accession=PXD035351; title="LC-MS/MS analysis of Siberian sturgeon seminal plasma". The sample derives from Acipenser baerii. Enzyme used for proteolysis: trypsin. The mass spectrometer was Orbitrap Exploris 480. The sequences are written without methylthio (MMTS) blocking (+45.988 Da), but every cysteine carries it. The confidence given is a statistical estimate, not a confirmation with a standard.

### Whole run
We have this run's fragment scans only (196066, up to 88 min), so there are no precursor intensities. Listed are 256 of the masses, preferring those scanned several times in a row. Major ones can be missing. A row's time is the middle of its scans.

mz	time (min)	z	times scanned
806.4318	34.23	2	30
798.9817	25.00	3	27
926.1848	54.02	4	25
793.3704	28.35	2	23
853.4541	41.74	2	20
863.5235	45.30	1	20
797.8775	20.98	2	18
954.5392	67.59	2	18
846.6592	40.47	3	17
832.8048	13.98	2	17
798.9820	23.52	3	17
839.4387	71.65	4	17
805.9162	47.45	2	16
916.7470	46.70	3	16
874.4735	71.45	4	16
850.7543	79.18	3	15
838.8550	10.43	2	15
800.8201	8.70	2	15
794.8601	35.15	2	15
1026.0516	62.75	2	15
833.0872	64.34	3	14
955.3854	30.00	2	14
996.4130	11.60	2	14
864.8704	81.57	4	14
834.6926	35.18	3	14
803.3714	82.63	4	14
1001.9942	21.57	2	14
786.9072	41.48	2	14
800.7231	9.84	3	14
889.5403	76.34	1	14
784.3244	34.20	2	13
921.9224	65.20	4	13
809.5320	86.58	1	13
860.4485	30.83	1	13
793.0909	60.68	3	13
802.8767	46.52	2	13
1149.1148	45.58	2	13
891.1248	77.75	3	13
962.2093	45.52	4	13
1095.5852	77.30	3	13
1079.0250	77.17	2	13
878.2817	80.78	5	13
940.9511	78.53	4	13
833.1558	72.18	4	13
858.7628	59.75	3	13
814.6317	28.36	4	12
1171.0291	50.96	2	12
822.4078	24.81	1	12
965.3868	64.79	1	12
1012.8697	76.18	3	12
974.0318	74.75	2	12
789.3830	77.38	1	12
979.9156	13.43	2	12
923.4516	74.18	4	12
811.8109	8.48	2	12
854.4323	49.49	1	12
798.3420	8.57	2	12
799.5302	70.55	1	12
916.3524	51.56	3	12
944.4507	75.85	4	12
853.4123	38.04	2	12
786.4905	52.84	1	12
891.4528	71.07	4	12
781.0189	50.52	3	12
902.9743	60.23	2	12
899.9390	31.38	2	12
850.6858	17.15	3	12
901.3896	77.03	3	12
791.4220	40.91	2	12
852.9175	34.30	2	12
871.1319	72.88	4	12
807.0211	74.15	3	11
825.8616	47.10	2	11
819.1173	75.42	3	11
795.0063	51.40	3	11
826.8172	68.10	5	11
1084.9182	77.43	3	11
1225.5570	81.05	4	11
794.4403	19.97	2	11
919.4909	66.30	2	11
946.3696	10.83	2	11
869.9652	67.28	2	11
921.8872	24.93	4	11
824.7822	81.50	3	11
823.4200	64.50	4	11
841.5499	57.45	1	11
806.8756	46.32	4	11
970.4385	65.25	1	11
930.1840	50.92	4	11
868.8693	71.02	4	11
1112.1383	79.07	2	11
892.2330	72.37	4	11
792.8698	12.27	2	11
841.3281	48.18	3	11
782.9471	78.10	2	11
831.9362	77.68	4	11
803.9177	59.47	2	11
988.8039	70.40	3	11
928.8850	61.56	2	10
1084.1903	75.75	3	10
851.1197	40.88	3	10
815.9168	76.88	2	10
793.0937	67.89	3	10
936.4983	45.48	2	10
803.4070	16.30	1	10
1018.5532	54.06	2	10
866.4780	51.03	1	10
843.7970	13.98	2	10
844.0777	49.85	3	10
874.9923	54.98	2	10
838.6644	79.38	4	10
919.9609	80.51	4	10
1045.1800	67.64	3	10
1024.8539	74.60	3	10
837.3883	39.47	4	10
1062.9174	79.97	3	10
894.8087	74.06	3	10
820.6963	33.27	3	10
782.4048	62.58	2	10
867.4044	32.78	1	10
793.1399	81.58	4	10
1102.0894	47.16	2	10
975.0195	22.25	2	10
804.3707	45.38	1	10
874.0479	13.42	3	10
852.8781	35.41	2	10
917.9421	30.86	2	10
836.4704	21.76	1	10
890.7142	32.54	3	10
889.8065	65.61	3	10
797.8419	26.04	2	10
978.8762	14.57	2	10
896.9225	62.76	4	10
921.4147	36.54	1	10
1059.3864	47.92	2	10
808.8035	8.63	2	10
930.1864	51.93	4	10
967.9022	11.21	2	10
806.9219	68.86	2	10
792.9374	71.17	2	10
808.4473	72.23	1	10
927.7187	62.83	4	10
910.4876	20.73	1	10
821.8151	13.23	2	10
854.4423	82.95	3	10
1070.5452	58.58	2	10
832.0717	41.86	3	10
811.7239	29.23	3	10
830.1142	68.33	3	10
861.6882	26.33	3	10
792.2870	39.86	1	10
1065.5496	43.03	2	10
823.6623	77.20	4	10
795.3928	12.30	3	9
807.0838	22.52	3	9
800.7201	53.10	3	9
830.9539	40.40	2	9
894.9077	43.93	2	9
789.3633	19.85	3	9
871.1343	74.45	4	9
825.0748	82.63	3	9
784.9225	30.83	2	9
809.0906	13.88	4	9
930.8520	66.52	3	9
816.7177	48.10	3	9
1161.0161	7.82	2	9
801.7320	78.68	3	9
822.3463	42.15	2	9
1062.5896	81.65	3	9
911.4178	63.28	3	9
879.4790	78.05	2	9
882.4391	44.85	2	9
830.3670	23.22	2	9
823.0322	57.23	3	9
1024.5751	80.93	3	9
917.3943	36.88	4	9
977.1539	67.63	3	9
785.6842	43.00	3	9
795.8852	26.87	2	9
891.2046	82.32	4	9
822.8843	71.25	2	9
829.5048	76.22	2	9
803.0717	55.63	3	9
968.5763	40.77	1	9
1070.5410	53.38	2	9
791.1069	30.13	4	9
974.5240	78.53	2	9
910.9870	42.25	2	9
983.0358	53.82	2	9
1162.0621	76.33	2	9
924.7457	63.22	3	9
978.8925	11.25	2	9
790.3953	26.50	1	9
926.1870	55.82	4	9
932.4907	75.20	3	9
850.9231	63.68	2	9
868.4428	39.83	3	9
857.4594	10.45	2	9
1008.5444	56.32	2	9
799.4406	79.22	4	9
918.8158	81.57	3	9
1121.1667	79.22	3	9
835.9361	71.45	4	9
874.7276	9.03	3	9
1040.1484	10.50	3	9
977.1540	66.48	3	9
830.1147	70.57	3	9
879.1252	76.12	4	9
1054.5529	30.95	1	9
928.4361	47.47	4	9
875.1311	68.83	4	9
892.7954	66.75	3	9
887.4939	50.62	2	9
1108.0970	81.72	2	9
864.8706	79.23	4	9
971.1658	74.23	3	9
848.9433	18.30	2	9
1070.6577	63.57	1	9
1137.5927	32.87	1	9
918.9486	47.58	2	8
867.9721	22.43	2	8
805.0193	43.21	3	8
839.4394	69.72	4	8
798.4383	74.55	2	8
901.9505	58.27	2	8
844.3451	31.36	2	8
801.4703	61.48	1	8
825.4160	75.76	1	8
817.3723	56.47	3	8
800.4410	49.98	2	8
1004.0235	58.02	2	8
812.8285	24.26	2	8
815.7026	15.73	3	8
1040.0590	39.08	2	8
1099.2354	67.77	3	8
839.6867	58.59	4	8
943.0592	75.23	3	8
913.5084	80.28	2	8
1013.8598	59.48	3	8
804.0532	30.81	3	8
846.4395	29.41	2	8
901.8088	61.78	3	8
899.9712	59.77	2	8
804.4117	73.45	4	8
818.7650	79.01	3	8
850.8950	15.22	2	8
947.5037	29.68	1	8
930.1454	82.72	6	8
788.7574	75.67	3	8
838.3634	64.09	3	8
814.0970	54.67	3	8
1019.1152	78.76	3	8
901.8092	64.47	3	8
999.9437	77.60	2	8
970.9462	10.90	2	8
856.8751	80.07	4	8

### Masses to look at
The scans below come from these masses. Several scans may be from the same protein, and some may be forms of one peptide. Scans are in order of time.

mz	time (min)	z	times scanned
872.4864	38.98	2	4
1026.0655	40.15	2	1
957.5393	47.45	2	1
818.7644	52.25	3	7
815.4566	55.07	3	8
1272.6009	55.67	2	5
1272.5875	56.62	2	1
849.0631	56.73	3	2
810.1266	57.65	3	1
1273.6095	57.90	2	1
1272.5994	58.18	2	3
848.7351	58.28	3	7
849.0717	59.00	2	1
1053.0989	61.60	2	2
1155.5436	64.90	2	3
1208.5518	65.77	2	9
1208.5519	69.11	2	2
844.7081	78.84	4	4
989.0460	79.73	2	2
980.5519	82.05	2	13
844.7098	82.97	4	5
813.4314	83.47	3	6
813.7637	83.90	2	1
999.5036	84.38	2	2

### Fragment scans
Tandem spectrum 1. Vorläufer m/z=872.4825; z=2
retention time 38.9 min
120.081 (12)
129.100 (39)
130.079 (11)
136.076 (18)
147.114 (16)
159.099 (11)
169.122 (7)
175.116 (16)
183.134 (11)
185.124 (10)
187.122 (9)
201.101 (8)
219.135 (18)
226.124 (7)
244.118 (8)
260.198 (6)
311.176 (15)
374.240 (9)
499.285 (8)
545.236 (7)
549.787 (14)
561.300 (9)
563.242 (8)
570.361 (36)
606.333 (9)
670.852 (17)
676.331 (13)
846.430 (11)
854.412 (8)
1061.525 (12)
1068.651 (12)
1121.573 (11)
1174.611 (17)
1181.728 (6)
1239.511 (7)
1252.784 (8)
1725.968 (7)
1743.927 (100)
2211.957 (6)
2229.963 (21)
Putative peptide: EAYQALKQEIPVNIK
Confidence: confident, 99%
Protein: Beta-Ala-His dipeptidase (EOD39_5333, A0A444UEL7, Acipenser ruthenus)
Peak identities: imm. Y at 136.076, y1 at 147.114, y2 at 260.198, y3 at 374.240, int. LKQE at 499.285, b5-H2O at 545.236, b5 at 563.242, y5 at 570.361, b6 at 676.331, b9 at 1061.525, y9 at 1068.651, b10 at 1174.611, y10 at 1181.728, y11 at 1252.784

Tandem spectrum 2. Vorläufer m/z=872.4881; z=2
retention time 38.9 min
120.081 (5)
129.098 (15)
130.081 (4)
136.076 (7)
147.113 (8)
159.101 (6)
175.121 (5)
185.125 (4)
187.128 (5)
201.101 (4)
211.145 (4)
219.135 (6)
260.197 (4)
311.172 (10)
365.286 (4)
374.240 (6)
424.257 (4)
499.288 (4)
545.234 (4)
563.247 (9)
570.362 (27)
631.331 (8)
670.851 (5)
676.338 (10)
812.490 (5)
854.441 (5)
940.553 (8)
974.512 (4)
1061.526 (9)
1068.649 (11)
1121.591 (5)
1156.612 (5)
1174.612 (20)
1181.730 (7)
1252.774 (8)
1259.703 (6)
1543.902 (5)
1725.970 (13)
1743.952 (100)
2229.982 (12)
Same precursor as scan 1 and at about the same time. Recurring here: that scan's b10, y1, y2, y3, y5, y9, y10 and y11.
Putative peptide: EAYQALKQEIPVNIK
Confidence: confident, 99%
Protein: Beta-Ala-His dipeptidase (EOD39_5333, A0A444UEL7, Acipenser ruthenus)
Peak identities: imm. Y at 136.076, y1 at 147.113, y2 at 260.197, int. PVN at 311.172, y3 at 374.240, int. IPVN at 424.257, int. LKQE at 499.288, b5-H2O at 545.234, b5 at 563.247, y5 at 570.362, b6 at 676.338, y7 at 812.490, y8 at 940.553, b9 at 1061.526, y9 at 1068.649, b10-H2O at 1156.612, b10 at 1174.612, y10 at 1181.730, y11 at 1252.774, y13 at 1543.902

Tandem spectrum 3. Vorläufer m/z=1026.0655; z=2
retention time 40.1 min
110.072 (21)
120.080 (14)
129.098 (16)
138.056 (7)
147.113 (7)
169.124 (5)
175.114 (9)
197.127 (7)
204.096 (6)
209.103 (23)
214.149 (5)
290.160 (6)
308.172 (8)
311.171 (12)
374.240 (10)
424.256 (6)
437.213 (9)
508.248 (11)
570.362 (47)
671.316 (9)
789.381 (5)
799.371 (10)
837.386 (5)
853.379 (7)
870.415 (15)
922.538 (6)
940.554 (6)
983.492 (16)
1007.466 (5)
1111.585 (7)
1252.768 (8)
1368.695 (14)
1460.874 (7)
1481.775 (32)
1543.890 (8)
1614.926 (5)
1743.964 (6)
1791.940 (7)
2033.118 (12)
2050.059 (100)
Relative to scan 2, this peptide measures about 307.15 Da heavier. Recurring here: that scan's y1, y3, y5, y8, y11 and y13. Moved by the same mass: that scan's b5 to 870.415 (b8 here), b6 to 983.492 (b9 here), b9 to 1368.695 (b12 here), b10 to 1481.775 (b13 here).
Putative peptide: HAVEAYQALKQEIPVNIK
Confidence: confident, 99%
Protein: Beta-Ala-His dipeptidase (EOD39_5333, A0A444UEL7, Acipenser ruthenus)
Peak identities: imm. H at 110.072, y1 at 147.113, int. PV at 197.127, b2 at 209.103, b3-H2O at 290.160, b3 at 308.172, int. PVN at 311.171, y3 at 374.240, int. IPVN at 424.256, b4 at 437.213, b5 at 508.248, y5 at 570.362, b6 at 671.316, b7 at 799.371, b8-NH3 at 853.379, b8 at 870.415, y8-H2O at 922.538, y8 at 940.554, b9 at 983.492, b10 at 1111.585, y11 at 1252.768, b12 at 1368.695, b13 at 1481.775, y13 at 1543.890, y14 at 1614.926, y15 at 1743.964, b16 at 1791.940

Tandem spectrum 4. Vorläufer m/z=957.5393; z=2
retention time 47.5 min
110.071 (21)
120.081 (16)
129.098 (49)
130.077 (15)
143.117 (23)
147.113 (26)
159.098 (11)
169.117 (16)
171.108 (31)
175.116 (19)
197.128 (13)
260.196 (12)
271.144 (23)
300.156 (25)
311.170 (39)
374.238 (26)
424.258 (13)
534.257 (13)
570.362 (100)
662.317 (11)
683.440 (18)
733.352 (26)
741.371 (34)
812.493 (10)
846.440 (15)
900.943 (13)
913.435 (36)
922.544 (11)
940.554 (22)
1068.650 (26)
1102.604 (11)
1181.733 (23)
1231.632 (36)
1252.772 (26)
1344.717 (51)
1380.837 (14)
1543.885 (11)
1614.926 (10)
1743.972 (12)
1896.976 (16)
Against scan 3, the neutral mass is about 137.05 Da lighter. Shared peaks include scan 3's y1, y3, y5, y8, y11, y13, y14 and y15. Moved by the same mass: that scan's b4 to 300.156 (b3 here), b6 to 534.257 (b5 here), b7 to 662.317 (b6 here), b8 to 733.352 (b7 here), b9 to 846.440 (b8 here).
Putative peptide: AVEAYQALKQEIPVNIK
Confidence: confident, 99%
Protein: Beta-Ala-His dipeptidase (EOD39_5333, A0A444UEL7, Acipenser ruthenus)
Peak identities: a2 at 143.117, y1 at 147.113, int. PV at 197.128, y2 at 260.196, b3 at 300.156, int. PVN at 311.170, y3 at 374.238, int. IPVN at 424.258, b5 at 534.257, y5 at 570.362, b6 at 662.317, y6 at 683.440, b7 at 733.352, y7 at 812.493, b8 at 846.440, y8-H2O at 922.544, y8 at 940.554, y9 at 1068.650, b10 at 1102.604, y10 at 1181.733, b11 at 1231.632, y11 at 1252.772, b12 at 1344.717, y12 at 1380.837, y13 at 1543.885, y14 at 1614.926, y15 at 1743.972

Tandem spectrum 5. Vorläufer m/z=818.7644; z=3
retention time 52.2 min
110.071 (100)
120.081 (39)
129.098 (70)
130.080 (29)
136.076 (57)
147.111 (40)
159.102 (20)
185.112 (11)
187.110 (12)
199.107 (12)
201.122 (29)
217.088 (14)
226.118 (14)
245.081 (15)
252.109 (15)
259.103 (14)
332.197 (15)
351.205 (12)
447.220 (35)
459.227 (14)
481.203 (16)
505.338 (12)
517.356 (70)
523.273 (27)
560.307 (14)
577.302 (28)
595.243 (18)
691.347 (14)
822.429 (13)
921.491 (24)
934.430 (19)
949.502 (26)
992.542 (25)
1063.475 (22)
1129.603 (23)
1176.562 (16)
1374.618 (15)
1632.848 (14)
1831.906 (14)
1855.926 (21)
Putative peptide: GASDNKGPVLAW(ox)LHAVEAYQALK
Confidence: doubtful, 25%
Other possibilities: GASDNKGP(ox)VLAWLHAVEAYQALK (doubtful, 5%); something else (leaning, 70%)
Protein: Beta-Ala-His dipeptidase (EOD39_5333, A0A444UEL7, Acipenser ruthenus), if the peptide is right
Peak identities under the best match: imm. H at 110.071, imm. Y at 136.076, y1 at 147.111, y7 at 822.429, y8 at 921.491, y9 at 992.542, y10 at 1129.603, b16 at 1632.848

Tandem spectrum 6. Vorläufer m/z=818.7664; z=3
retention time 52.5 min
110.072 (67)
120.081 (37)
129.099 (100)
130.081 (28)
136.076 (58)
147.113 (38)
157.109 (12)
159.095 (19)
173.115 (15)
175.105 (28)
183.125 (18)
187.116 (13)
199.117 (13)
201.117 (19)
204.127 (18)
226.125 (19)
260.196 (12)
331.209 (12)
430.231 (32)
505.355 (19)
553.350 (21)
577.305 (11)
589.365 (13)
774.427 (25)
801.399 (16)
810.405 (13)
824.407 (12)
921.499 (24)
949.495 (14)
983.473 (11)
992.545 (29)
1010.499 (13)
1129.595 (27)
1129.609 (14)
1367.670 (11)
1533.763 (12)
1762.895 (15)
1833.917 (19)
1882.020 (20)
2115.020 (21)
Putative peptide: GASDNKGPVLAW(ox)LHAVEAYQALK
Confidence: doubtful, 30%
Other possibilities: GASDNKGP(ox)VLAWLHAVEAYQALK (doubtful, 5%); something else (leaning, 65%)
Protein: Beta-Ala-His dipeptidase (EOD39_5333, A0A444UEL7, Acipenser ruthenus), if the peptide is right
Peak identities under the best match: imm. H at 110.072, imm. Y at 136.076, y1 at 147.113, y2 at 260.196, y8 at 921.499, y9 at 992.545, y10 at 1129.595, b15 at 1533.763, y17 at 1882.020

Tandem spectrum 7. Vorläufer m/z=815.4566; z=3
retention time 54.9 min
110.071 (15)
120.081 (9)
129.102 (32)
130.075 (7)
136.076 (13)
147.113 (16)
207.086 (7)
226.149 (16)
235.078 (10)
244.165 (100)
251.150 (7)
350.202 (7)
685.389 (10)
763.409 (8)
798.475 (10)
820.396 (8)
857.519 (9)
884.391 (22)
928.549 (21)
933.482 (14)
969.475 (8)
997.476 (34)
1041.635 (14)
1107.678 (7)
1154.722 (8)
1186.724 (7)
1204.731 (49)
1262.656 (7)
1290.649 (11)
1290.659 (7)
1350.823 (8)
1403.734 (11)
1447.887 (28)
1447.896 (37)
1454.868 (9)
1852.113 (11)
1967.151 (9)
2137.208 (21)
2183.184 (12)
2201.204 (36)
Putative peptide: M(ox)SN(deam)GQLVHLPPVILAELKKDPK
Confidence: leaning, 75%
Other possibilities: M(ox)SNGQ(deam)LVHLPPVILAELKKDPK (doubtful, 5%); something else (doubtful, 20%)
Protein: Beta-Ala-His dipeptidase (EOD39_5333, A0A444UEL7, Acipenser ruthenus), if the peptide is right
Peak identities under the best match: imm. H at 110.071, y1-H2O at 129.102, y1 at 147.113, b2 at 235.078, y2 at 244.165, int. HL at 251.150, b8-CH4SO at 820.396, y7 at 857.519, b8 at 884.391, y8 at 928.549, b9-CH4SO at 933.482, a9 at 969.475, b9 at 997.476, y9 at 1041.635, y10 at 1154.722, a12 at 1262.656, b12 at 1290.649, y12 at 1350.823, b13 at 1403.734, y13 at 1447.887, b20-CH4SO at 2137.208, b20-H2O at 2183.184, b20 at 2201.204

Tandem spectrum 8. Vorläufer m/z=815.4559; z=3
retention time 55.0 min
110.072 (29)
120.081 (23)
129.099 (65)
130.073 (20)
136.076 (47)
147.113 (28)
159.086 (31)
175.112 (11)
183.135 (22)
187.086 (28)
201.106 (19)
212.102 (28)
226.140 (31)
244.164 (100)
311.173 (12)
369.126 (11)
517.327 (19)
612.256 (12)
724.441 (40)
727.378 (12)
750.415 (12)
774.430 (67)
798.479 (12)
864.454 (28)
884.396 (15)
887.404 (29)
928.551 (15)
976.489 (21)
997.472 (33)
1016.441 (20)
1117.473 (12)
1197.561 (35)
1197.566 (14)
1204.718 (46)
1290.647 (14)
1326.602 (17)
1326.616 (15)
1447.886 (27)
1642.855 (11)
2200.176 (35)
Putative peptide: M(ox)SN(deam)GQLVHLPPVILAELKKDPK
Confidence: leaning, 70%
Other possibilities: M(ox)SNGQ(deam)LVHLPPVILAELKKDPK (doubtful, 5%); something else (doubtful, 25%)
Protein: Beta-Ala-His dipeptidase (EOD39_5333, A0A444UEL7, Acipenser ruthenus), if the peptide is right
Peak identities under the best match: imm. H at 110.072, y1 at 147.113, y2 at 244.164, y13++ at 724.441, b8 at 884.396, y8 at 928.551, b9 at 997.472, b12 at 1290.647, y13 at 1447.886

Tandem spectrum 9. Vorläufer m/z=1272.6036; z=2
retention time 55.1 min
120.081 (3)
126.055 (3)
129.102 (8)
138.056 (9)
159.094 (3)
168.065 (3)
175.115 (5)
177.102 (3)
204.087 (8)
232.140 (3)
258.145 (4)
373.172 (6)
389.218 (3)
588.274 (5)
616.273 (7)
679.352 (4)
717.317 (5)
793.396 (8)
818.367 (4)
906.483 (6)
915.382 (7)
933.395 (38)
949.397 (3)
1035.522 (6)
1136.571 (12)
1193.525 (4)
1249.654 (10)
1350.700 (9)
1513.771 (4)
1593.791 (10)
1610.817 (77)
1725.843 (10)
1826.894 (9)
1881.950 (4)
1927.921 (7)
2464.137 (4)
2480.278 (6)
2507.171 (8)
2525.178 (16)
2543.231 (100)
Putative peptide: KEDGWTTDPYTLTEINGNLYGR with an M+1 precursor
Confidence: confident, 99%
Protein: Beta-Ala-His dipeptidase (EOD39_5333, A0A444UEL7, Acipenser ruthenus)
Peak identities: imm. W at 159.094, y2 at 232.140, b2 at 258.145, b3 at 373.172, a5 at 588.274, b5 at 616.273, y6 at 679.352, b6 at 717.317, y7 at 793.396, b7 at 818.367, y8 at 906.483, b8-H2O at 915.382, b8 at 933.395, y9 at 1035.522, y10 at 1136.571, y11 at 1249.654, y12 at 1350.700, y13 at 1513.771, y14-NH3 at 1593.791, y14 at 1610.817, y15 at 1725.843, y16 at 1826.894

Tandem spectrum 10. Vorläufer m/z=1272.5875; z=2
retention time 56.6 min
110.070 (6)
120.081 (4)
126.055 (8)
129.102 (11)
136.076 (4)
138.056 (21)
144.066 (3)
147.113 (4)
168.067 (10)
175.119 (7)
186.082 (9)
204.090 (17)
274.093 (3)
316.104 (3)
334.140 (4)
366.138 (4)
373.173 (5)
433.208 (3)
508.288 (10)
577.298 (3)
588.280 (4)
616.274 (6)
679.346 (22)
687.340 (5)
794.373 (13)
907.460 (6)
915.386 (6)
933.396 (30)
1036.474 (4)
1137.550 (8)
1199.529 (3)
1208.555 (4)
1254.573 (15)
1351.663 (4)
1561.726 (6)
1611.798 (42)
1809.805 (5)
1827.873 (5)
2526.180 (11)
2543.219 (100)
Putative peptide: KEDGWTTDPYTLTEIN(deam)GNLYGR
Confidence: confident, 98%
Protein: Beta-Ala-His dipeptidase (EOD39_5333, A0A444UEL7, Acipenser ruthenus)
Peak identities: imm. Y at 136.076, y1 at 175.119, b3 at 373.173, y4 at 508.288, a5 at 588.280, b5 at 616.274, y6 at 679.346, y7 at 794.373, y8 at 907.460, b8-H2O at 915.386, b8 at 933.396, y10 at 1137.550, y21-H2O++ at 1199.529, y21++ at 1208.555, y12 at 1351.663, y14 at 1611.798, y16 at 1827.873

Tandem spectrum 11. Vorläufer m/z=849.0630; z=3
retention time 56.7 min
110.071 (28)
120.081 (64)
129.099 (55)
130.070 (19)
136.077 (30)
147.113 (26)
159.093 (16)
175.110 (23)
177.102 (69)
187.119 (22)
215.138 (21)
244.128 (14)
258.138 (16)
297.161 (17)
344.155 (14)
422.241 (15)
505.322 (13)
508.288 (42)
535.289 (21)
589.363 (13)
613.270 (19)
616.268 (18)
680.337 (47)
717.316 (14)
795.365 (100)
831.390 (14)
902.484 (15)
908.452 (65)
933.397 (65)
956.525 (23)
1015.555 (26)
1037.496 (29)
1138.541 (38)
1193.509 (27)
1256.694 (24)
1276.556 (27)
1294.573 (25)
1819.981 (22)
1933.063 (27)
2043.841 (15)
Against scan 10, the neutral mass is about 1.01 Da heavier. Shared peaks include that scan's b5, b8 and y4. Shifted by that mass: that scan's y6 to 680.337, y7 to 795.365, y8 to 908.452, y10 to 1138.541.
Putative peptide: KEDGWTTDPYTLTEIN(deam)GN(deam)LYGR
Confidence: confident, 99%
Protein: Beta-Ala-His dipeptidase (EOD39_5333, A0A444UEL7, Acipenser ruthenus)
Peak identities: imm. Y at 136.077, imm. W at 159.093, int. TL at 215.138, y4 at 508.288, b5 at 616.268, y6 at 680.337, b6 at 717.316, y7 at 795.365, y8 at 908.452, b8 at 933.397, y9 at 1037.496, y10 at 1138.541, b10 at 1193.509, b11-H2O at 1276.556, b11 at 1294.573

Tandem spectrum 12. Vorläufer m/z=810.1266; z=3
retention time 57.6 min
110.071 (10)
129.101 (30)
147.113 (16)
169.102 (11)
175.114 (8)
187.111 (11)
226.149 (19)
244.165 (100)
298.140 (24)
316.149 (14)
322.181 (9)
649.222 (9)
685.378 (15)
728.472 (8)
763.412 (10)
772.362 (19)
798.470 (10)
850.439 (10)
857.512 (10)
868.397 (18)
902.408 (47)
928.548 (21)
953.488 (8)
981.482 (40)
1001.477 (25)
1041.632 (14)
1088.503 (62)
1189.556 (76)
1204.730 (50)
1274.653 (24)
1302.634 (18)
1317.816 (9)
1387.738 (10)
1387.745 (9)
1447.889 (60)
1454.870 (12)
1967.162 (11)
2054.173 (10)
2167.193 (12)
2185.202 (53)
Putative peptide: MSN(deam)GQLVHLPPVILAELKKDPK
Confidence: leaning, 70%
Other possibilities: MSNGQ(deam)LVHLPPVILAELKKDPK (doubtful, 10%); something else (doubtful, 20%)
Protein: Beta-Ala-His dipeptidase (EOD39_5333, A0A444UEL7, Acipenser ruthenus), if the peptide is right
Peak identities under the best match: imm. H at 110.071, y1-H2O at 129.101, y1 at 147.113, y2 at 244.165, y6 at 728.472, y7 at 857.512, b8 at 868.397, y8 at 928.548, a9 at 953.488, b9 at 981.482, y9 at 1041.632, b12 at 1274.653, b13 at 1387.738, y13 at 1447.889, b20-H2O at 2167.193, b20 at 2185.202

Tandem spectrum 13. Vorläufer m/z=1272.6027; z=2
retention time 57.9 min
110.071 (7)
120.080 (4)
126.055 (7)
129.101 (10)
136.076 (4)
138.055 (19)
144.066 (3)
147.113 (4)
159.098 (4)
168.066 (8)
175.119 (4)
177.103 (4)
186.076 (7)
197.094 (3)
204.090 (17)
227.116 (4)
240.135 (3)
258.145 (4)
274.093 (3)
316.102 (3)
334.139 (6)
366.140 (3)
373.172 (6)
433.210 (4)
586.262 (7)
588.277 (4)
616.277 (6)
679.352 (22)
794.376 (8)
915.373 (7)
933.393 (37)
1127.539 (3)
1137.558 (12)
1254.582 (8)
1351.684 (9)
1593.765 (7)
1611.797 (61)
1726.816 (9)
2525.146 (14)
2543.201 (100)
Same precursor as scan 10. The peaks in common include that scan's b5, b8, y1, y6, y7, y10, y12 and y14.
Putative peptide: KEDGWTTDPYTLTEIN(deam)GNLYGR
Confidence: fairly confident, 90%
Protein: Beta-Ala-His dipeptidase (EOD39_5333, A0A444UEL7, Acipenser ruthenus)
Peak identities: imm. Y at 136.076, y1 at 175.119, b2-H2O at 240.135, b2 at 258.145, b3 at 373.172, a5 at 588.277, b5 at 616.277, y6 at 679.352, y7 at 794.376, b8-H2O at 915.373, b8 at 933.393, y10 at 1137.558, y12 at 1351.684, y14 at 1611.797, y15 at 1726.816

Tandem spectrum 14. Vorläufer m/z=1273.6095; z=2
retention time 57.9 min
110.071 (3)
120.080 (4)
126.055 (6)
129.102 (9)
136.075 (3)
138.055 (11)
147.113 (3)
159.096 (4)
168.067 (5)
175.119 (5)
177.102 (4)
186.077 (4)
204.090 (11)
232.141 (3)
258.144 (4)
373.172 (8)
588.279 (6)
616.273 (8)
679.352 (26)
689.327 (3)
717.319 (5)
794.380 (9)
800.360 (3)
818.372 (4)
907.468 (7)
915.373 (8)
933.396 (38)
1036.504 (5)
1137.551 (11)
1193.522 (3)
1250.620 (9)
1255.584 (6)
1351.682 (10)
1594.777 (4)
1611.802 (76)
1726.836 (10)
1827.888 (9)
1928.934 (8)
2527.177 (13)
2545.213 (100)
Putative peptide: KEDGWTTDPYTLTEIN(deam)GNLYGR with an M+2 precursor
Confidence: fairly confident, 90%
Protein: Beta-Ala-His dipeptidase (EOD39_5333, A0A444UEL7, Acipenser ruthenus)
Peak identities: imm. Y at 136.075, y1 at 175.119, y2 at 232.141, b2 at 258.144, b3 at 373.172, a5 at 588.279, b5 at 616.273, y6 at 679.352, a6 at 689.327, b6 at 717.319, y7 at 794.380, b7-H2O at 800.360, b7 at 818.372, y8 at 907.468, b8-H2O at 915.373, b8 at 933.396, y9 at 1036.504, y10 at 1137.551, b10 at 1193.522, y11 at 1250.620, y12 at 1351.682, y14-NH3 at 1594.777, y14 at 1611.802, y15 at 1726.836, y16 at 1827.888, y17 at 1928.934

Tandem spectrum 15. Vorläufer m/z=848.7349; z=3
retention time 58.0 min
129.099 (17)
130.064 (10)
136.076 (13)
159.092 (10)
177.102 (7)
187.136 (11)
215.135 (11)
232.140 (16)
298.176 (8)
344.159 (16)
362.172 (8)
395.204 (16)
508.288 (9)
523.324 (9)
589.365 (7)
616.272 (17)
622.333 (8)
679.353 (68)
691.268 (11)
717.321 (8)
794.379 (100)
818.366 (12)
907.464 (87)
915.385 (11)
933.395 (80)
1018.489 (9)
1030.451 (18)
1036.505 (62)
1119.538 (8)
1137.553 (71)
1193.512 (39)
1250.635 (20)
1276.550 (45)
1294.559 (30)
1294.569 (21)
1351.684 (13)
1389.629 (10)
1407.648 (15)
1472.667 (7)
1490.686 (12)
Same neutral mass as scan 13, in a different charge state and at about the same time. The peaks in common include that scan's b5, b8, y6, y7, y10 and y12.
Putative peptide: KEDGWTTDPYTLTEIN(deam)GNLYGR
Confidence: confident, 99%
Protein: Beta-Ala-His dipeptidase (EOD39_5333, A0A444UEL7, Acipenser ruthenus)
Peak identities: imm. Y at 136.076, imm. W at 159.092, y2 at 232.140, int. PYT-H2O at 344.159, int. PYT at 362.172, y3 at 395.204, y4 at 508.288, b5 at 616.272, y5 at 622.333, y6 at 679.353, b6 at 717.321, y7 at 794.379, b7 at 818.366, y8 at 907.464, b8-H2O at 915.385, b8 at 933.395, y9-H2O at 1018.489, b9 at 1030.451, y9 at 1036.505, y10-H2O at 1119.538, y10 at 1137.553, b10 at 1193.512, y11 at 1250.635, b11-H2O at 1276.550, b11 at 1294.559, y12 at 1351.684, b12-H2O at 1389.629, b12 at 1407.648, b13-H2O at 1490.686

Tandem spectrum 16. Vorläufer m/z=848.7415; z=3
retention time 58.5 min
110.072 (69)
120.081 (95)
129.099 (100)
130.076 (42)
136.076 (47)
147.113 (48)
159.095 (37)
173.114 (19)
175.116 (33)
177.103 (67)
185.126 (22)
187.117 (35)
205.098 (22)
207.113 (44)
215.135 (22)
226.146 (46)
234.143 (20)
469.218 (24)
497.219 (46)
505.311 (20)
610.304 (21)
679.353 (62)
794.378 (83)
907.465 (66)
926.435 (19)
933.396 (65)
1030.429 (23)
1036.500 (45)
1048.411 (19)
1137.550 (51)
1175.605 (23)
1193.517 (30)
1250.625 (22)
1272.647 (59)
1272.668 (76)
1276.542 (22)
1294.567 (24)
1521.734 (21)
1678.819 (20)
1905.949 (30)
Same neutral mass as scan 13, in a different charge state. The peaks in common include that scan's b8, y1, y6, y7 and y10.
Putative peptide: KEDGWTTDPYTLTEIN(deam)GNLYGR
Confidence: fairly confident, 90%
Protein: Beta-Ala-His dipeptidase (EOD39_5333, A0A444UEL7, Acipenser ruthenus)
Peak identities: imm. Y at 136.076, y1 at 175.116, y6 at 679.353, y7 at 794.378, y8 at 907.465, b8 at 933.396, b9 at 1030.429, y9 at 1036.500, y10 at 1137.550, b10 at 1193.517, y11 at 1250.625, b11-H2O at 1276.542, b11 at 1294.567

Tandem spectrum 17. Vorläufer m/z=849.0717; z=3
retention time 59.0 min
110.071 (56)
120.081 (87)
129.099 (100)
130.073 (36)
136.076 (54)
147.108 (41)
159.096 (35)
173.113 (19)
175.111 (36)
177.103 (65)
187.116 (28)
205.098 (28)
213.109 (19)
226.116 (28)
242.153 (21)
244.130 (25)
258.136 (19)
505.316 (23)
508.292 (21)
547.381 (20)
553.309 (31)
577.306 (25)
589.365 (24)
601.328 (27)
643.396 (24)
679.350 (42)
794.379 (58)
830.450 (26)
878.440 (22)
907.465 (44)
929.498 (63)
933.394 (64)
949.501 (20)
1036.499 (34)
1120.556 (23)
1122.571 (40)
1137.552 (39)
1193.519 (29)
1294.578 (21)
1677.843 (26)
Putative peptide: KEDGWTTDPYTLTEIN(deam)GNLYGR with an M+1 precursor
Confidence: leaning, 80%
Other possibilities: something else (doubtful, 20%)
Protein: Beta-Ala-His dipeptidase (EOD39_5333, A0A444UEL7, Acipenser ruthenus), if the peptide is right
Peak identities: imm. Y at 136.076, y4 at 508.292, y6 at 679.350, y7 at 794.379, y8 at 907.465, b8 at 933.394, y9 at 1036.499, y10 at 1137.552, b10 at 1193.519, b11 at 1294.578

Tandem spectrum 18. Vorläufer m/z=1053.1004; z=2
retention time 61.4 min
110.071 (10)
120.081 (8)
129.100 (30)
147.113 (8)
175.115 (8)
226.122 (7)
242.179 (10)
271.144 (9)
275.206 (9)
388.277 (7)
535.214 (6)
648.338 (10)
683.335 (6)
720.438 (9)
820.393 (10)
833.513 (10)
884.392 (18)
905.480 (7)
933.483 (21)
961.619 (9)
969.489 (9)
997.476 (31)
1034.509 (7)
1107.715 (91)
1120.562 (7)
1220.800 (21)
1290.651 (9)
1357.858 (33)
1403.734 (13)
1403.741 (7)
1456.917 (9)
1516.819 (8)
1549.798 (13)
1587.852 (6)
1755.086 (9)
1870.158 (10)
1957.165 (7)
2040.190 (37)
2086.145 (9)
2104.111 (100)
Putative peptide: M(ox)SN(deam)GQLVHLPPVILAELKK with an M+1 precursor
Confidence: fairly confident, 90%
Protein: Beta-Ala-His dipeptidase (EOD39_5333, A0A444UEL7, Acipenser ruthenus)
Peak identities: imm. H at 110.071, y1 at 147.113, y2 at 275.206, b7-CH4SO at 683.335, b8-CH4SO at 820.393, b8 at 884.392, b9-CH4SO at 933.483, b9 at 997.476, y10 at 1107.715, y11 at 1220.800, b12 at 1290.651, y12 at 1357.858, b13 at 1403.734, y13 at 1456.917, b14 at 1516.819, b15 at 1587.852, y16 at 1755.086

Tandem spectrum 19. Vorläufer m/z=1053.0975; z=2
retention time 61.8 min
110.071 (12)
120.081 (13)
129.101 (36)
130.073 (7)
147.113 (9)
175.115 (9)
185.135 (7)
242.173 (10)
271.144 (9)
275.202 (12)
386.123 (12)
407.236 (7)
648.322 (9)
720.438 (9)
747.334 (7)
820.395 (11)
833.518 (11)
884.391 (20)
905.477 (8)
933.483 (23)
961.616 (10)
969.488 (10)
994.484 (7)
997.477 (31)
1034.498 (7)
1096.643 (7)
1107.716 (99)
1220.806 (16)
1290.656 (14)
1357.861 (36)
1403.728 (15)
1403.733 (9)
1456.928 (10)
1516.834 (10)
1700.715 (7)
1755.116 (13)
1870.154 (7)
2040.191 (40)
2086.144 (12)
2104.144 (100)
Putative peptide: M(ox)SN(deam)GQLVHLPPVILAELKK with an M+1 precursor
Confidence: fairly confident, 85%
Other possibilities: something else (doubtful, 15%)
Protein: Beta-Ala-His dipeptidase (EOD39_5333, A0A444UEL7, Acipenser ruthenus)
Peak identities: imm. H at 110.071, y1-H2O at 129.101, y1 at 147.113, b7 at 747.334, b8-CH4SO at 820.395, b8 at 884.391, b9-CH4SO at 933.483, a9 at 969.488, b9 at 997.477, y10 at 1107.716, y11 at 1220.806, b12 at 1290.656, y12 at 1357.861, b13 at 1403.733, y13 at 1456.928, b14 at 1516.834, y16 at 1755.116

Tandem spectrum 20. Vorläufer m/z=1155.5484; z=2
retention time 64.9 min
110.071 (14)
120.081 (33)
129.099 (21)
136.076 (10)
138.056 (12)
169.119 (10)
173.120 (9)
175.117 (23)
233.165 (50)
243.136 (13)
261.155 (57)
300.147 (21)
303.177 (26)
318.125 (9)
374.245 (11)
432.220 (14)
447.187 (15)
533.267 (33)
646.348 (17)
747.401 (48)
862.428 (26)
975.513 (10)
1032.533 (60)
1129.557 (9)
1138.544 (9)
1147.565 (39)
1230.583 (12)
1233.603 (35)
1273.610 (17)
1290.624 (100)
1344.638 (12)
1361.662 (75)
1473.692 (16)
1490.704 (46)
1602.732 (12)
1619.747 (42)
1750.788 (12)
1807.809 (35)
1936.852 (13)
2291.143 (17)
Putative peptide: FIIEGMEEAGSNGLDTLTEQR
Confidence: confident, 99%
Protein: Beta-Ala-His dipeptidase (EOD39_5333, A0A444UEL7, Acipenser ruthenus)
Peak identities: imm. F at 120.081, y1 at 175.117, a2 at 233.165, int. IE at 243.136, y2 at 303.177, b3 at 374.245, y3 at 432.220, y4 at 533.267, y5 at 646.348, y6 at 747.401, y7 at 862.428, y8 at 975.513, y9 at 1032.533, y10-NH3 at 1129.557, y11 at 1233.603, y12-NH3 at 1273.610, y12 at 1290.624, y13-NH3 at 1344.638, y13 at 1361.662, y14-NH3 at 1473.692, y14 at 1490.704, y15-NH3 at 1602.732, y15 at 1619.747, y16 at 1750.788, y17 at 1807.809, y18 at 1936.852

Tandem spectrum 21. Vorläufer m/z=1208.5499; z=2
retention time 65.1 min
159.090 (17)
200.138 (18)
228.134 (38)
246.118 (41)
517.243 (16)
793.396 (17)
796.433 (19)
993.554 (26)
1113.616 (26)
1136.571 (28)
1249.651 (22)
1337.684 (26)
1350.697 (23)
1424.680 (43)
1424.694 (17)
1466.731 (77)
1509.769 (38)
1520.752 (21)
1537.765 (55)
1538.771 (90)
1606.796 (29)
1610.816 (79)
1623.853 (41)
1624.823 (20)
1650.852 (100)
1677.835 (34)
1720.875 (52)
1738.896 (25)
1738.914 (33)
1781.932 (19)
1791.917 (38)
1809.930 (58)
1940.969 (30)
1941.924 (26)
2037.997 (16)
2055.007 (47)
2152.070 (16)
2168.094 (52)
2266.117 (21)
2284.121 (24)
Putative peptide: EDGWTTDPYTLTEINGNLYGR with an M+1 precursor
Confidence: fairly confident, 90%
Protein: Beta-Ala-His dipeptidase (EOD39_5333, A0A444UEL7, Acipenser ruthenus)
Peak identities: imm. W at 159.090, y7 at 793.396, y10 at 1136.571, y11 at 1249.651, y12 at 1350.697, y14 at 1610.816

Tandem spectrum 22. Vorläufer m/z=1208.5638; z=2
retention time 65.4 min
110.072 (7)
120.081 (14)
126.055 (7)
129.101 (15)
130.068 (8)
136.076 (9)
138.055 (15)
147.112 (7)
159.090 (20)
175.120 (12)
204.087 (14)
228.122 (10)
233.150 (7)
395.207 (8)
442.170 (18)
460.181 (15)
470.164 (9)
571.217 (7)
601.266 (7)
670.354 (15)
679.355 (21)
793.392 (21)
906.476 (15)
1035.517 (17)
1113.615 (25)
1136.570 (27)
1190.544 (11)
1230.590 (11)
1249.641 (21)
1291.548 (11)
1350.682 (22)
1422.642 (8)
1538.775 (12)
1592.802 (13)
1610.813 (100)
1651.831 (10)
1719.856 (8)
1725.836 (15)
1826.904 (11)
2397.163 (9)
Putative peptide: EDGWTTDPYTLTEINGNLYGR with an M+1 precursor
Confidence: confident, 99%
Protein: Beta-Ala-His dipeptidase (EOD39_5333, A0A444UEL7, Acipenser ruthenus)
Peak identities: imm. Y at 136.076, imm. W at 159.090, y1 at 175.120, y3 at 395.207, int. DGWT at 460.181, b4-H2O at 470.164, b5-H2O at 571.217, y6 at 679.355, y7 at 793.392, y8 at 906.476, y9 at 1035.517, y10 at 1136.570, y11 at 1249.641, y12 at 1350.682, y14-H2O at 1592.802, y14 at 1610.813, y15 at 1725.836, y16 at 1826.904

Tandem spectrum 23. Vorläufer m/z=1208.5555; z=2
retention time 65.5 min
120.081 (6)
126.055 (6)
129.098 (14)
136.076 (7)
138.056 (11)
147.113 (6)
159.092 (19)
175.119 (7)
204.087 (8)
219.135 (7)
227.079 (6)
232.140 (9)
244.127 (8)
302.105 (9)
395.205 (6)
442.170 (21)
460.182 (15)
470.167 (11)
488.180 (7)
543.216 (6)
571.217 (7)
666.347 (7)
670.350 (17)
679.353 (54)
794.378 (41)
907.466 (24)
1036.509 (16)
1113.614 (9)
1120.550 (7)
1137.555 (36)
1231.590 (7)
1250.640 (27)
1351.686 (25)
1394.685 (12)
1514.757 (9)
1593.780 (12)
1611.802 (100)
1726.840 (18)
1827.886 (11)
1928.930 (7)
Relative to scan 10, the neutral mass is about 128.06 Da lighter. Shared peaks include scan 10's y1, y6, y7, y8, y10, y12, y14 and y16.
Putative peptide: EDGWTTDPYTLTEIN(deam)GNLYGR
Confidence: confident, 99%
Protein: Beta-Ala-His dipeptidase (EOD39_5333, A0A444UEL7, Acipenser ruthenus)
Peak identities: imm. Y at 136.076, imm. W at 159.092, y1 at 175.119, y2 at 232.140, y3 at 395.205, a4 at 460.182, b4-H2O at 470.167, b4 at 488.180, b5-H2O at 571.217, y6 at 679.353, y7 at 794.378, y8 at 907.466, y9 at 1036.509, y10 at 1137.555, y11 at 1250.640, y12 at 1351.686, y13 at 1514.757, y14-H2O at 1593.780, y14 at 1611.802, y15 at 1726.840, y16 at 1827.886, y17 at 1928.930

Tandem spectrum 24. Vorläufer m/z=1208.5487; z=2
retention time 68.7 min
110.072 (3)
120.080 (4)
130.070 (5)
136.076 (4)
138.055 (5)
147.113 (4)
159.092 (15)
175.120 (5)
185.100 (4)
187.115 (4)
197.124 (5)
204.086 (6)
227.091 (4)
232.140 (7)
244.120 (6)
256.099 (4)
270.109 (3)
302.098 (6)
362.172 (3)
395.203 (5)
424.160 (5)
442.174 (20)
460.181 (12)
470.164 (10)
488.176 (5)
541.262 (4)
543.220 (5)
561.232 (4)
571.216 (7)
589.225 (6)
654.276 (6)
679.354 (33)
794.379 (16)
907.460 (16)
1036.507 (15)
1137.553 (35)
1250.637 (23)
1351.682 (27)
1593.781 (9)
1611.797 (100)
The same precursor as scan 23, but 3 min later. Shared peaks include scan 23's y6, y7, y8, y9, y10, y11, y12 and y14.
Putative peptide: EDGWTTDPYTLTEIN(deam)GNLYGR
Confidence: confident, 99%
Protein: Beta-Ala-His dipeptidase (EOD39_5333, A0A444UEL7, Acipenser ruthenus)
Peak identities: imm. Y at 136.076, imm. W at 159.092, y1 at 175.120, y2 at 232.140, b3 at 302.098, int. PYT at 362.172, y3 at 395.203, a4 at 460.181, b4-H2O at 470.164, b4 at 488.176, a5 at 561.232, b5-H2O at 571.216, b5 at 589.225, y6 at 679.354, y7 at 794.379, y8 at 907.460, y9 at 1036.507, y10 at 1137.553, y11 at 1250.637, y12 at 1351.682, y14-H2O at 1593.781, y14 at 1611.797

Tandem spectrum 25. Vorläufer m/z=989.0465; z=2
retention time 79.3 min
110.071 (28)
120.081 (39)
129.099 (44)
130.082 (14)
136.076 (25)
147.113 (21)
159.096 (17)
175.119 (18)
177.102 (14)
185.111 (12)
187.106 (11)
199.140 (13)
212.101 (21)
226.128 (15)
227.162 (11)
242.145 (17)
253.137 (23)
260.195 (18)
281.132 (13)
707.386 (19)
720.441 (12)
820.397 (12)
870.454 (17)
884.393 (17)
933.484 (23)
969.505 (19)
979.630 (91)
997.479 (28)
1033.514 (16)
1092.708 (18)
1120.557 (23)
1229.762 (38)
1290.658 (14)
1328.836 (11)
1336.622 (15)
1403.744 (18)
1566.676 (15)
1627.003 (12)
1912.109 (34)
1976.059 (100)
Putative peptide: M(ox)SN(deam)GQLVHLPPVILAELK with an M+1 precursor
Confidence: leaning, 80%
Other possibilities: something else (doubtful, 20%)
Protein: Beta-Ala-His dipeptidase (EOD39_5333, A0A444UEL7, Acipenser ruthenus), if the peptide is right
Peak identities: imm. H at 110.071, y1 at 147.113, y2 at 260.195, b8-CH4SO at 820.397, b8 at 884.393, b9-CH4SO at 933.484, y9 at 979.630, b9 at 997.479, y10 at 1092.708, y11 at 1229.762, b12 at 1290.658, y12 at 1328.836, b13 at 1403.744, y15 at 1627.003

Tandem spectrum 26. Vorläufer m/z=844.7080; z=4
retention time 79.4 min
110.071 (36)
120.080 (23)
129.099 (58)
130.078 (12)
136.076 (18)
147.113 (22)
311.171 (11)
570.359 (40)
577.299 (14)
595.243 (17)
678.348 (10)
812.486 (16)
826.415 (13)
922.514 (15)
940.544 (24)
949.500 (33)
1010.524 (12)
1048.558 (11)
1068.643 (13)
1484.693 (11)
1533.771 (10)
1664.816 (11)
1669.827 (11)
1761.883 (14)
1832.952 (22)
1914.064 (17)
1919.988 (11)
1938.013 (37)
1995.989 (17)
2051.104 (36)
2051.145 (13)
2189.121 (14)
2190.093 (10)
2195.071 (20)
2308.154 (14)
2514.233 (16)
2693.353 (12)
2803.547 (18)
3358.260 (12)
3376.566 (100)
Compared with scan 3, the neutral mass is about 1324.69 Da heavier. Shared peaks include scan 3's y1, y5 and y8. Shifted by that mass: scan 3's b2 to 1533.771 (b15 here), b4 to 1761.883 (b17 here), b5 to 1832.952 (b18 here), b6 to 1995.989 (b19 here), b8 to 2195.071 (b21 here).
Putative peptide: GASDNKGPVLAW(ox)LHAVEAYQALKQEIPVNIK
Confidence: leaning, 65%
Other possibilities: GASDNKGPVLAWLH(ox)AVEAYQALKQEIPVNIK (doubtful, 5%); something else (doubtful, 30%)
Protein: Beta-Ala-His dipeptidase (EOD39_5333, A0A444UEL7, Acipenser ruthenus), if the peptide is right
Peak identities under the best match: imm. H at 110.071, imm. Y at 136.076, y1 at 147.113, int. PVN at 311.171, y5 at 570.359, y7 at 812.486, b9 at 826.415, y8 at 940.544, b11 at 1010.524, y9 at 1068.643, b15 at 1533.771, b17 at 1761.883, b18 at 1832.952, y17 at 1914.064, b19 at 1995.989, y18 at 2051.145, b21 at 2195.071, b22 at 2308.154, b25 at 2693.353, y25 at 2803.547

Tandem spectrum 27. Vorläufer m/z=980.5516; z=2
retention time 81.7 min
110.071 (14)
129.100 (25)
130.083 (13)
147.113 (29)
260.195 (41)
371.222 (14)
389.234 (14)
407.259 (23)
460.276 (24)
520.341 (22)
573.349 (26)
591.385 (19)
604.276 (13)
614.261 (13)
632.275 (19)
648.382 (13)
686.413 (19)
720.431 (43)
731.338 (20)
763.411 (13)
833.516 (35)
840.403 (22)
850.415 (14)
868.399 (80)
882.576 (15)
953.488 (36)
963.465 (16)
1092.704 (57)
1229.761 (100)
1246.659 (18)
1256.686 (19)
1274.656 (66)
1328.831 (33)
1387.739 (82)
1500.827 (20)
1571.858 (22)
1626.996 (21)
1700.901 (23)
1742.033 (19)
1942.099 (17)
Putative peptide: MSN(deam)GQLVHLPPVILAELK
Confidence: fairly confident, 95%
Protein: Beta-Ala-His dipeptidase (EOD39_5333, A0A444UEL7, Acipenser ruthenus)
Peak identities: imm. H at 110.071, y1 at 147.113, y2 at 260.195, y4 at 460.276, int. PPVILA at 591.385, a6 at 604.276, b6-H2O at 614.261, b6 at 632.275, b7 at 731.338, a8 at 840.403, b8 at 868.399, b9-H2O at 963.465, y10 at 1092.704, y11 at 1229.761, a12 at 1246.659, b12 at 1274.656, y12 at 1328.831, b13 at 1387.739, b14 at 1500.827, b15 at 1571.858, y15 at 1626.996, b16 at 1700.901, y16 at 1742.033

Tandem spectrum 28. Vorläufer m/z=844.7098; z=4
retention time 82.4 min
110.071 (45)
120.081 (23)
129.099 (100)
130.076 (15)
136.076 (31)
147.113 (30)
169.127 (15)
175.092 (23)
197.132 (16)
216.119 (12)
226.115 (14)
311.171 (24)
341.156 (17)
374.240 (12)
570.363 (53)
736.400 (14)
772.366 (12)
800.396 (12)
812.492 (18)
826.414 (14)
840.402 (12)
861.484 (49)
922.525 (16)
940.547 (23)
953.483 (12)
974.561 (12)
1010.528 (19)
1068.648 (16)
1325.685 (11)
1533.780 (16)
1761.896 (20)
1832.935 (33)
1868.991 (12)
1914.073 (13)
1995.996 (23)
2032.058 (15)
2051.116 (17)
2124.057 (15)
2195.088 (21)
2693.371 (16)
Against scan 3, this peptide measures about 1324.69 Da heavier. Recurring here: that scan's y1, y3, y5 and y8. Moved by the same mass: that scan's b2 to 1533.780 (b15 here), b4 to 1761.896 (b17 here), b5 to 1832.935 (b18 here), b6 to 1995.996 (b19 here), b7 to 2124.057 (b20 here).
Putative peptide: GASDNKGPVLAW(ox)LHAVEAYQALKQEIPVNIK
Confidence: leaning, 70%
Other possibilities: something else (doubtful, 30%)
Protein: Beta-Ala-His dipeptidase (EOD39_5333, A0A444UEL7, Acipenser ruthenus), if the peptide is right
Peak identities: imm. H at 110.071, imm. Y at 136.076, y1 at 147.113, int. PVN at 311.171, y3 at 374.240, y5 at 570.363, y7 at 812.492, b9 at 826.414, y8 at 940.547, b11 at 1010.528, y9 at 1068.648, b13 at 1325.685, b15 at 1533.780, b17 at 1761.896, b18 at 1832.935, y17 at 1914.073, b19 at 1995.996, y18 at 2051.116, b20 at 2124.057, b21 at 2195.088, b25 at 2693.371

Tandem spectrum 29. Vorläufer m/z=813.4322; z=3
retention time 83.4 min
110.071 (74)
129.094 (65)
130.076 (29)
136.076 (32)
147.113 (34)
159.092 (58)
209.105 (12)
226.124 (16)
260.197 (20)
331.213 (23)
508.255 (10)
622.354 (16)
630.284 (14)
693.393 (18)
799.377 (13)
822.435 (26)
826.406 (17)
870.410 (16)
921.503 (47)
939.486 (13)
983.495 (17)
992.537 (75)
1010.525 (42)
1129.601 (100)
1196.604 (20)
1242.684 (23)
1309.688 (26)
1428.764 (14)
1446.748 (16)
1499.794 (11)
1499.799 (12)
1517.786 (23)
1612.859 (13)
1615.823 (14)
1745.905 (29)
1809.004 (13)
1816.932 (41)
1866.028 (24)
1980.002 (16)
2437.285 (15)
Putative peptide: GASDNKGPVLAWLHAVEAYQALK
Confidence: confident, 99%
Protein: Beta-Ala-His dipeptidase (EOD39_5333, A0A444UEL7, Acipenser ruthenus)
Peak identities: imm. H at 110.071, imm. Y at 136.076, y1 at 147.113, imm. W at 159.092, int. HA at 209.105, y2 at 260.197, y5 at 622.354, b7 at 630.284, y6 at 693.393, y7 at 822.435, b9 at 826.406, y8 at 921.503, b10 at 939.486, y9 at 992.537, b11 at 1010.525, y10 at 1129.601, b12 at 1196.604, y11 at 1242.684, b13 at 1309.688, y12 at 1428.764, b14 at 1446.748, y13 at 1499.799, b15 at 1517.786, b17 at 1745.905, y16 at 1809.004, b18 at 1816.932, y17 at 1866.028, b19 at 1980.002

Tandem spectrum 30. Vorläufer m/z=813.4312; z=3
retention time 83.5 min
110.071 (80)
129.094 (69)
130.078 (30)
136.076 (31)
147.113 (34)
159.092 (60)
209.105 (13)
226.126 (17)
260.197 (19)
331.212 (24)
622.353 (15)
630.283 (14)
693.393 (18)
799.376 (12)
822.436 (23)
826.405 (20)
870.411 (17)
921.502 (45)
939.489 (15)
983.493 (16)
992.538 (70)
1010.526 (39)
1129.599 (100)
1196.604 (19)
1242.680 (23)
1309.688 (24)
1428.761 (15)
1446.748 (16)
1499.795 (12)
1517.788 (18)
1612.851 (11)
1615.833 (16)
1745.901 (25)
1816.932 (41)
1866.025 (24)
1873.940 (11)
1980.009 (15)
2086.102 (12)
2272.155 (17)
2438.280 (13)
The same precursor as scan 29 and at about the same time. The peaks in common include that scan's y7, y8, y9, y10, y11, y12, y13 and y17.
Putative peptide: GASDNKGPVLAWLHAVEAYQALK
Confidence: confident, 99%
Protein: Beta-Ala-His dipeptidase (EOD39_5333, A0A444UEL7, Acipenser ruthenus)
Peak identities: imm. H at 110.071, imm. Y at 136.076, y1 at 147.113, imm. W at 159.092, int. HA at 209.105, y2 at 260.197, y5 at 622.353, b7 at 630.283, y6 at 693.393, y7 at 822.436, b9 at 826.405, y8 at 921.502, b10 at 939.489, y9 at 992.538, b11 at 1010.526, y10 at 1129.599, b12 at 1196.604, y11 at 1242.680, b13 at 1309.688, y12 at 1428.761, b14 at 1446.748, y13 at 1499.795, b15 at 1517.788, b17 at 1745.901, b18 at 1816.932, y17 at 1866.025, b19 at 1980.009, precursor at 2438.280

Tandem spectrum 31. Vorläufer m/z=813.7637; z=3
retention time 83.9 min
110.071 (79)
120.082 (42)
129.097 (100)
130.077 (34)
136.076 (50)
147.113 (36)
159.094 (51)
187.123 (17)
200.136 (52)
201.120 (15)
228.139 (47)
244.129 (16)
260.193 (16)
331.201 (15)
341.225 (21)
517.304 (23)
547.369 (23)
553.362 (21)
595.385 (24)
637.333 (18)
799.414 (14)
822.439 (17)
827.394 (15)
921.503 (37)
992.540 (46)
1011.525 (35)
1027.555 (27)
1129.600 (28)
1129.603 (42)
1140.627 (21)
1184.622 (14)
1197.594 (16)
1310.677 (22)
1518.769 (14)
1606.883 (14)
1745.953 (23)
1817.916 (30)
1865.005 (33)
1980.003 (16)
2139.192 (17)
Against scan 29, this peptide measures about 0.99 Da heavier. The peaks in common include that scan's y1, y2, y7, y8, y9 and y10. Shifted by that mass: scan 29's b9 to 827.394, b11 to 1011.525, b12 to 1197.594, b13 to 1310.677, b15 to 1518.769.
Putative peptide: GASDN(deam)KGPVLAWLHAVEAYQALK
Confidence: leaning, 80%
Other possibilities: something else (doubtful, 20%)
Protein: Beta-Ala-His dipeptidase (EOD39_5333, A0A444UEL7, Acipenser ruthenus), if the peptide is right
Peak identities: imm. H at 110.071, imm. Y at 136.076, y1 at 147.113, imm. W at 159.094, int. N(deam)K at 244.129, y2 at 260.193, y7 at 822.439, b9 at 827.394, y8 at 921.503, y9 at 992.540, b11 at 1011.525, y10 at 1129.600, b12 at 1197.594, b13 at 1310.677, b15 at 1518.769, b18 at 1817.916

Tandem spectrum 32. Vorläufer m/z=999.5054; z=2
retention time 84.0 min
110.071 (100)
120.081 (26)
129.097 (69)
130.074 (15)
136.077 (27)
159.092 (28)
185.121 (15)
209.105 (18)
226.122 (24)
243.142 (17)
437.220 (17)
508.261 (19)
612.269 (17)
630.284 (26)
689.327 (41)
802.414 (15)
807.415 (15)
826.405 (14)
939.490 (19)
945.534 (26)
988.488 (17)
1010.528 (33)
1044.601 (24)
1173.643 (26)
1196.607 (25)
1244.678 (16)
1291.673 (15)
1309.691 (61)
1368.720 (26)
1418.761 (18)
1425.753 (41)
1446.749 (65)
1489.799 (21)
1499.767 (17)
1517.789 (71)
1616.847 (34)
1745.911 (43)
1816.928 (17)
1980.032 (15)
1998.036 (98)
Compared with scan 30, this peptide measures about 440.28 Da lighter. Recurring here: that scan's b10, b11, b12, b13, b14, b15, b17 and b18. Shifted by that mass: scan 30's y10 to 689.327 (y6 here), y11 to 802.414 (y7 here), y12 to 988.488 (y8 here), y17 to 1425.753 (y13 here).
Putative peptide: GASDNKGPVLAWLHAVEAY
Confidence: confident, 99%
Protein: Beta-Ala-His dipeptidase (EOD39_5333, A0A444UEL7, Acipenser ruthenus)
Peak identities: imm. H at 110.071, imm. Y at 136.077, imm. W at 159.092, int. HA at 209.105, b7-H2O at 612.269, b7 at 630.284, y6 at 689.327, y7 at 802.414, b9 at 826.405, b10 at 939.490, y8 at 988.488, b11 at 1010.528, b12 at 1196.607, b13-H2O at 1291.673, b13 at 1309.691, y12 at 1368.720, a14 at 1418.761, y13 at 1425.753, b14 at 1446.749, a15 at 1489.799, b15-H2O at 1499.767, b15 at 1517.789, b16 at 1616.847, b17 at 1745.911, b18 at 1816.928

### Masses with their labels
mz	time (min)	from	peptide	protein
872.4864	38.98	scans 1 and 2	EAYQALKQEIPVNIK	Beta-Ala-His dipeptidase (A0A444UEL7)
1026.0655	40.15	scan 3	HAVEAYQALKQEIPVNIK	Beta-Ala-His dipeptidase (A0A444UEL7)
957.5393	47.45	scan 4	AVEAYQALKQEIPVNIK	Beta-Ala-His dipeptidase (A0A444UEL7)
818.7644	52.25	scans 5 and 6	GASDNKGPVLAW(ox)LHAVEAYQALK (only a guess)	Beta-Ala-His dipeptidase (A0A444UEL7), if the peptide is right
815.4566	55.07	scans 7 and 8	M(ox)SN(deam)GQLVHLPPVILAELKKDPK (uncertain)	Beta-Ala-His dipeptidase (A0A444UEL7), if the peptide is right
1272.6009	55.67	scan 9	KEDGWTTDPYTLTEINGNLYGR with an M+1 precursor	Beta-Ala-His dipeptidase (A0A444UEL7)
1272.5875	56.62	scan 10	KEDGWTTDPYTLTEIN(deam)GNLYGR	Beta-Ala-His dipeptidase (A0A444UEL7)
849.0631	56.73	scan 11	KEDGWTTDPYTLTEIN(deam)GN(deam)LYGR	Beta-Ala-His dipeptidase (A0A444UEL7)
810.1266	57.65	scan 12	MSN(deam)GQLVHLPPVILAELKKDPK (uncertain)	Beta-Ala-His dipeptidase (A0A444UEL7), if the peptide is right
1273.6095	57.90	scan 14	KEDGWTTDPYTLTEIN(deam)GNLYGR with an M+2 precursor	Beta-Ala-His dipeptidase (A0A444UEL7)
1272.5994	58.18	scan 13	KEDGWTTDPYTLTEIN(deam)GNLYGR	Beta-Ala-His dipeptidase (A0A444UEL7)
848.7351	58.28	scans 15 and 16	KEDGWTTDPYTLTEIN(deam)GNLYGR	Beta-Ala-His dipeptidase (A0A444UEL7)
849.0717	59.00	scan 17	KEDGWTTDPYTLTEIN(deam)GNLYGR with an M+1 precursor (uncertain)	Beta-Ala-His dipeptidase (A0A444UEL7), if the peptide is right
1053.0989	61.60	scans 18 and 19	M(ox)SN(deam)GQLVHLPPVILAELKK with an M+1 precursor	Beta-Ala-His dipeptidase (A0A444UEL7)
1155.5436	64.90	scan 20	FIIEGMEEAGSNGLDTLTEQR	Beta-Ala-His dipeptidase (A0A444UEL7)
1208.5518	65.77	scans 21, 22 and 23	EDGWTTDPYTLTEINGNLYGR with an M+1 precursor	Beta-Ala-His dipeptidase (A0A444UEL7)
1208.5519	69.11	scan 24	EDGWTTDPYTLTEIN(deam)GNLYGR	Beta-Ala-His dipeptidase (A0A444UEL7)
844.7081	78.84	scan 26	GASDNKGPVLAW(ox)LHAVEAYQALKQEIPVNIK (uncertain)	Beta-Ala-His dipeptidase (A0A444UEL7), if the peptide is right
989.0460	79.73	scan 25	M(ox)SN(deam)GQLVHLPPVILAELK with an M+1 precursor (uncertain)	Beta-Ala-His dipeptidase (A0A444UEL7), if the peptide is right
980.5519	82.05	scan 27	MSN(deam)GQLVHLPPVILAELK	Beta-Ala-His dipeptidase (A0A444UEL7)
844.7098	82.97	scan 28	GASDNKGPVLAW(ox)LHAVEAYQALKQEIPVNIK (uncertain)	Beta-Ala-His dipeptidase (A0A444UEL7), if the peptide is right
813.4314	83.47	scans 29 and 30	GASDNKGPVLAWLHAVEAYQALK	Beta-Ala-His dipeptidase (A0A444UEL7)
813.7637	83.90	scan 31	GASDN(deam)KGPVLAWLHAVEAYQALK (uncertain)	Beta-Ala-His dipeptidase (A0A444UEL7), if the peptide is right
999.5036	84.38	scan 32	GASDNKGPVLAWLHAVEAY	Beta-Ala-His dipeptidase (A0A444UEL7)

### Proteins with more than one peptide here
- Scans 1, 2, 3, 4, 9, 10, 11, 13, 14, 15, 16, 18, 19, 20, 21, 22, 23, 24, 27, 29, 30 and 32: 10 peptides of Beta-Ala-His dipeptidase (EOD39_5333, A0A444UEL7, Acipenser ruthenus). These scans cover residues 77-95 and 115-188 of its 478 residues. Scans 5, 6, 7, 8, 12, 17, 25, 26, 28 and 31 may belong here too.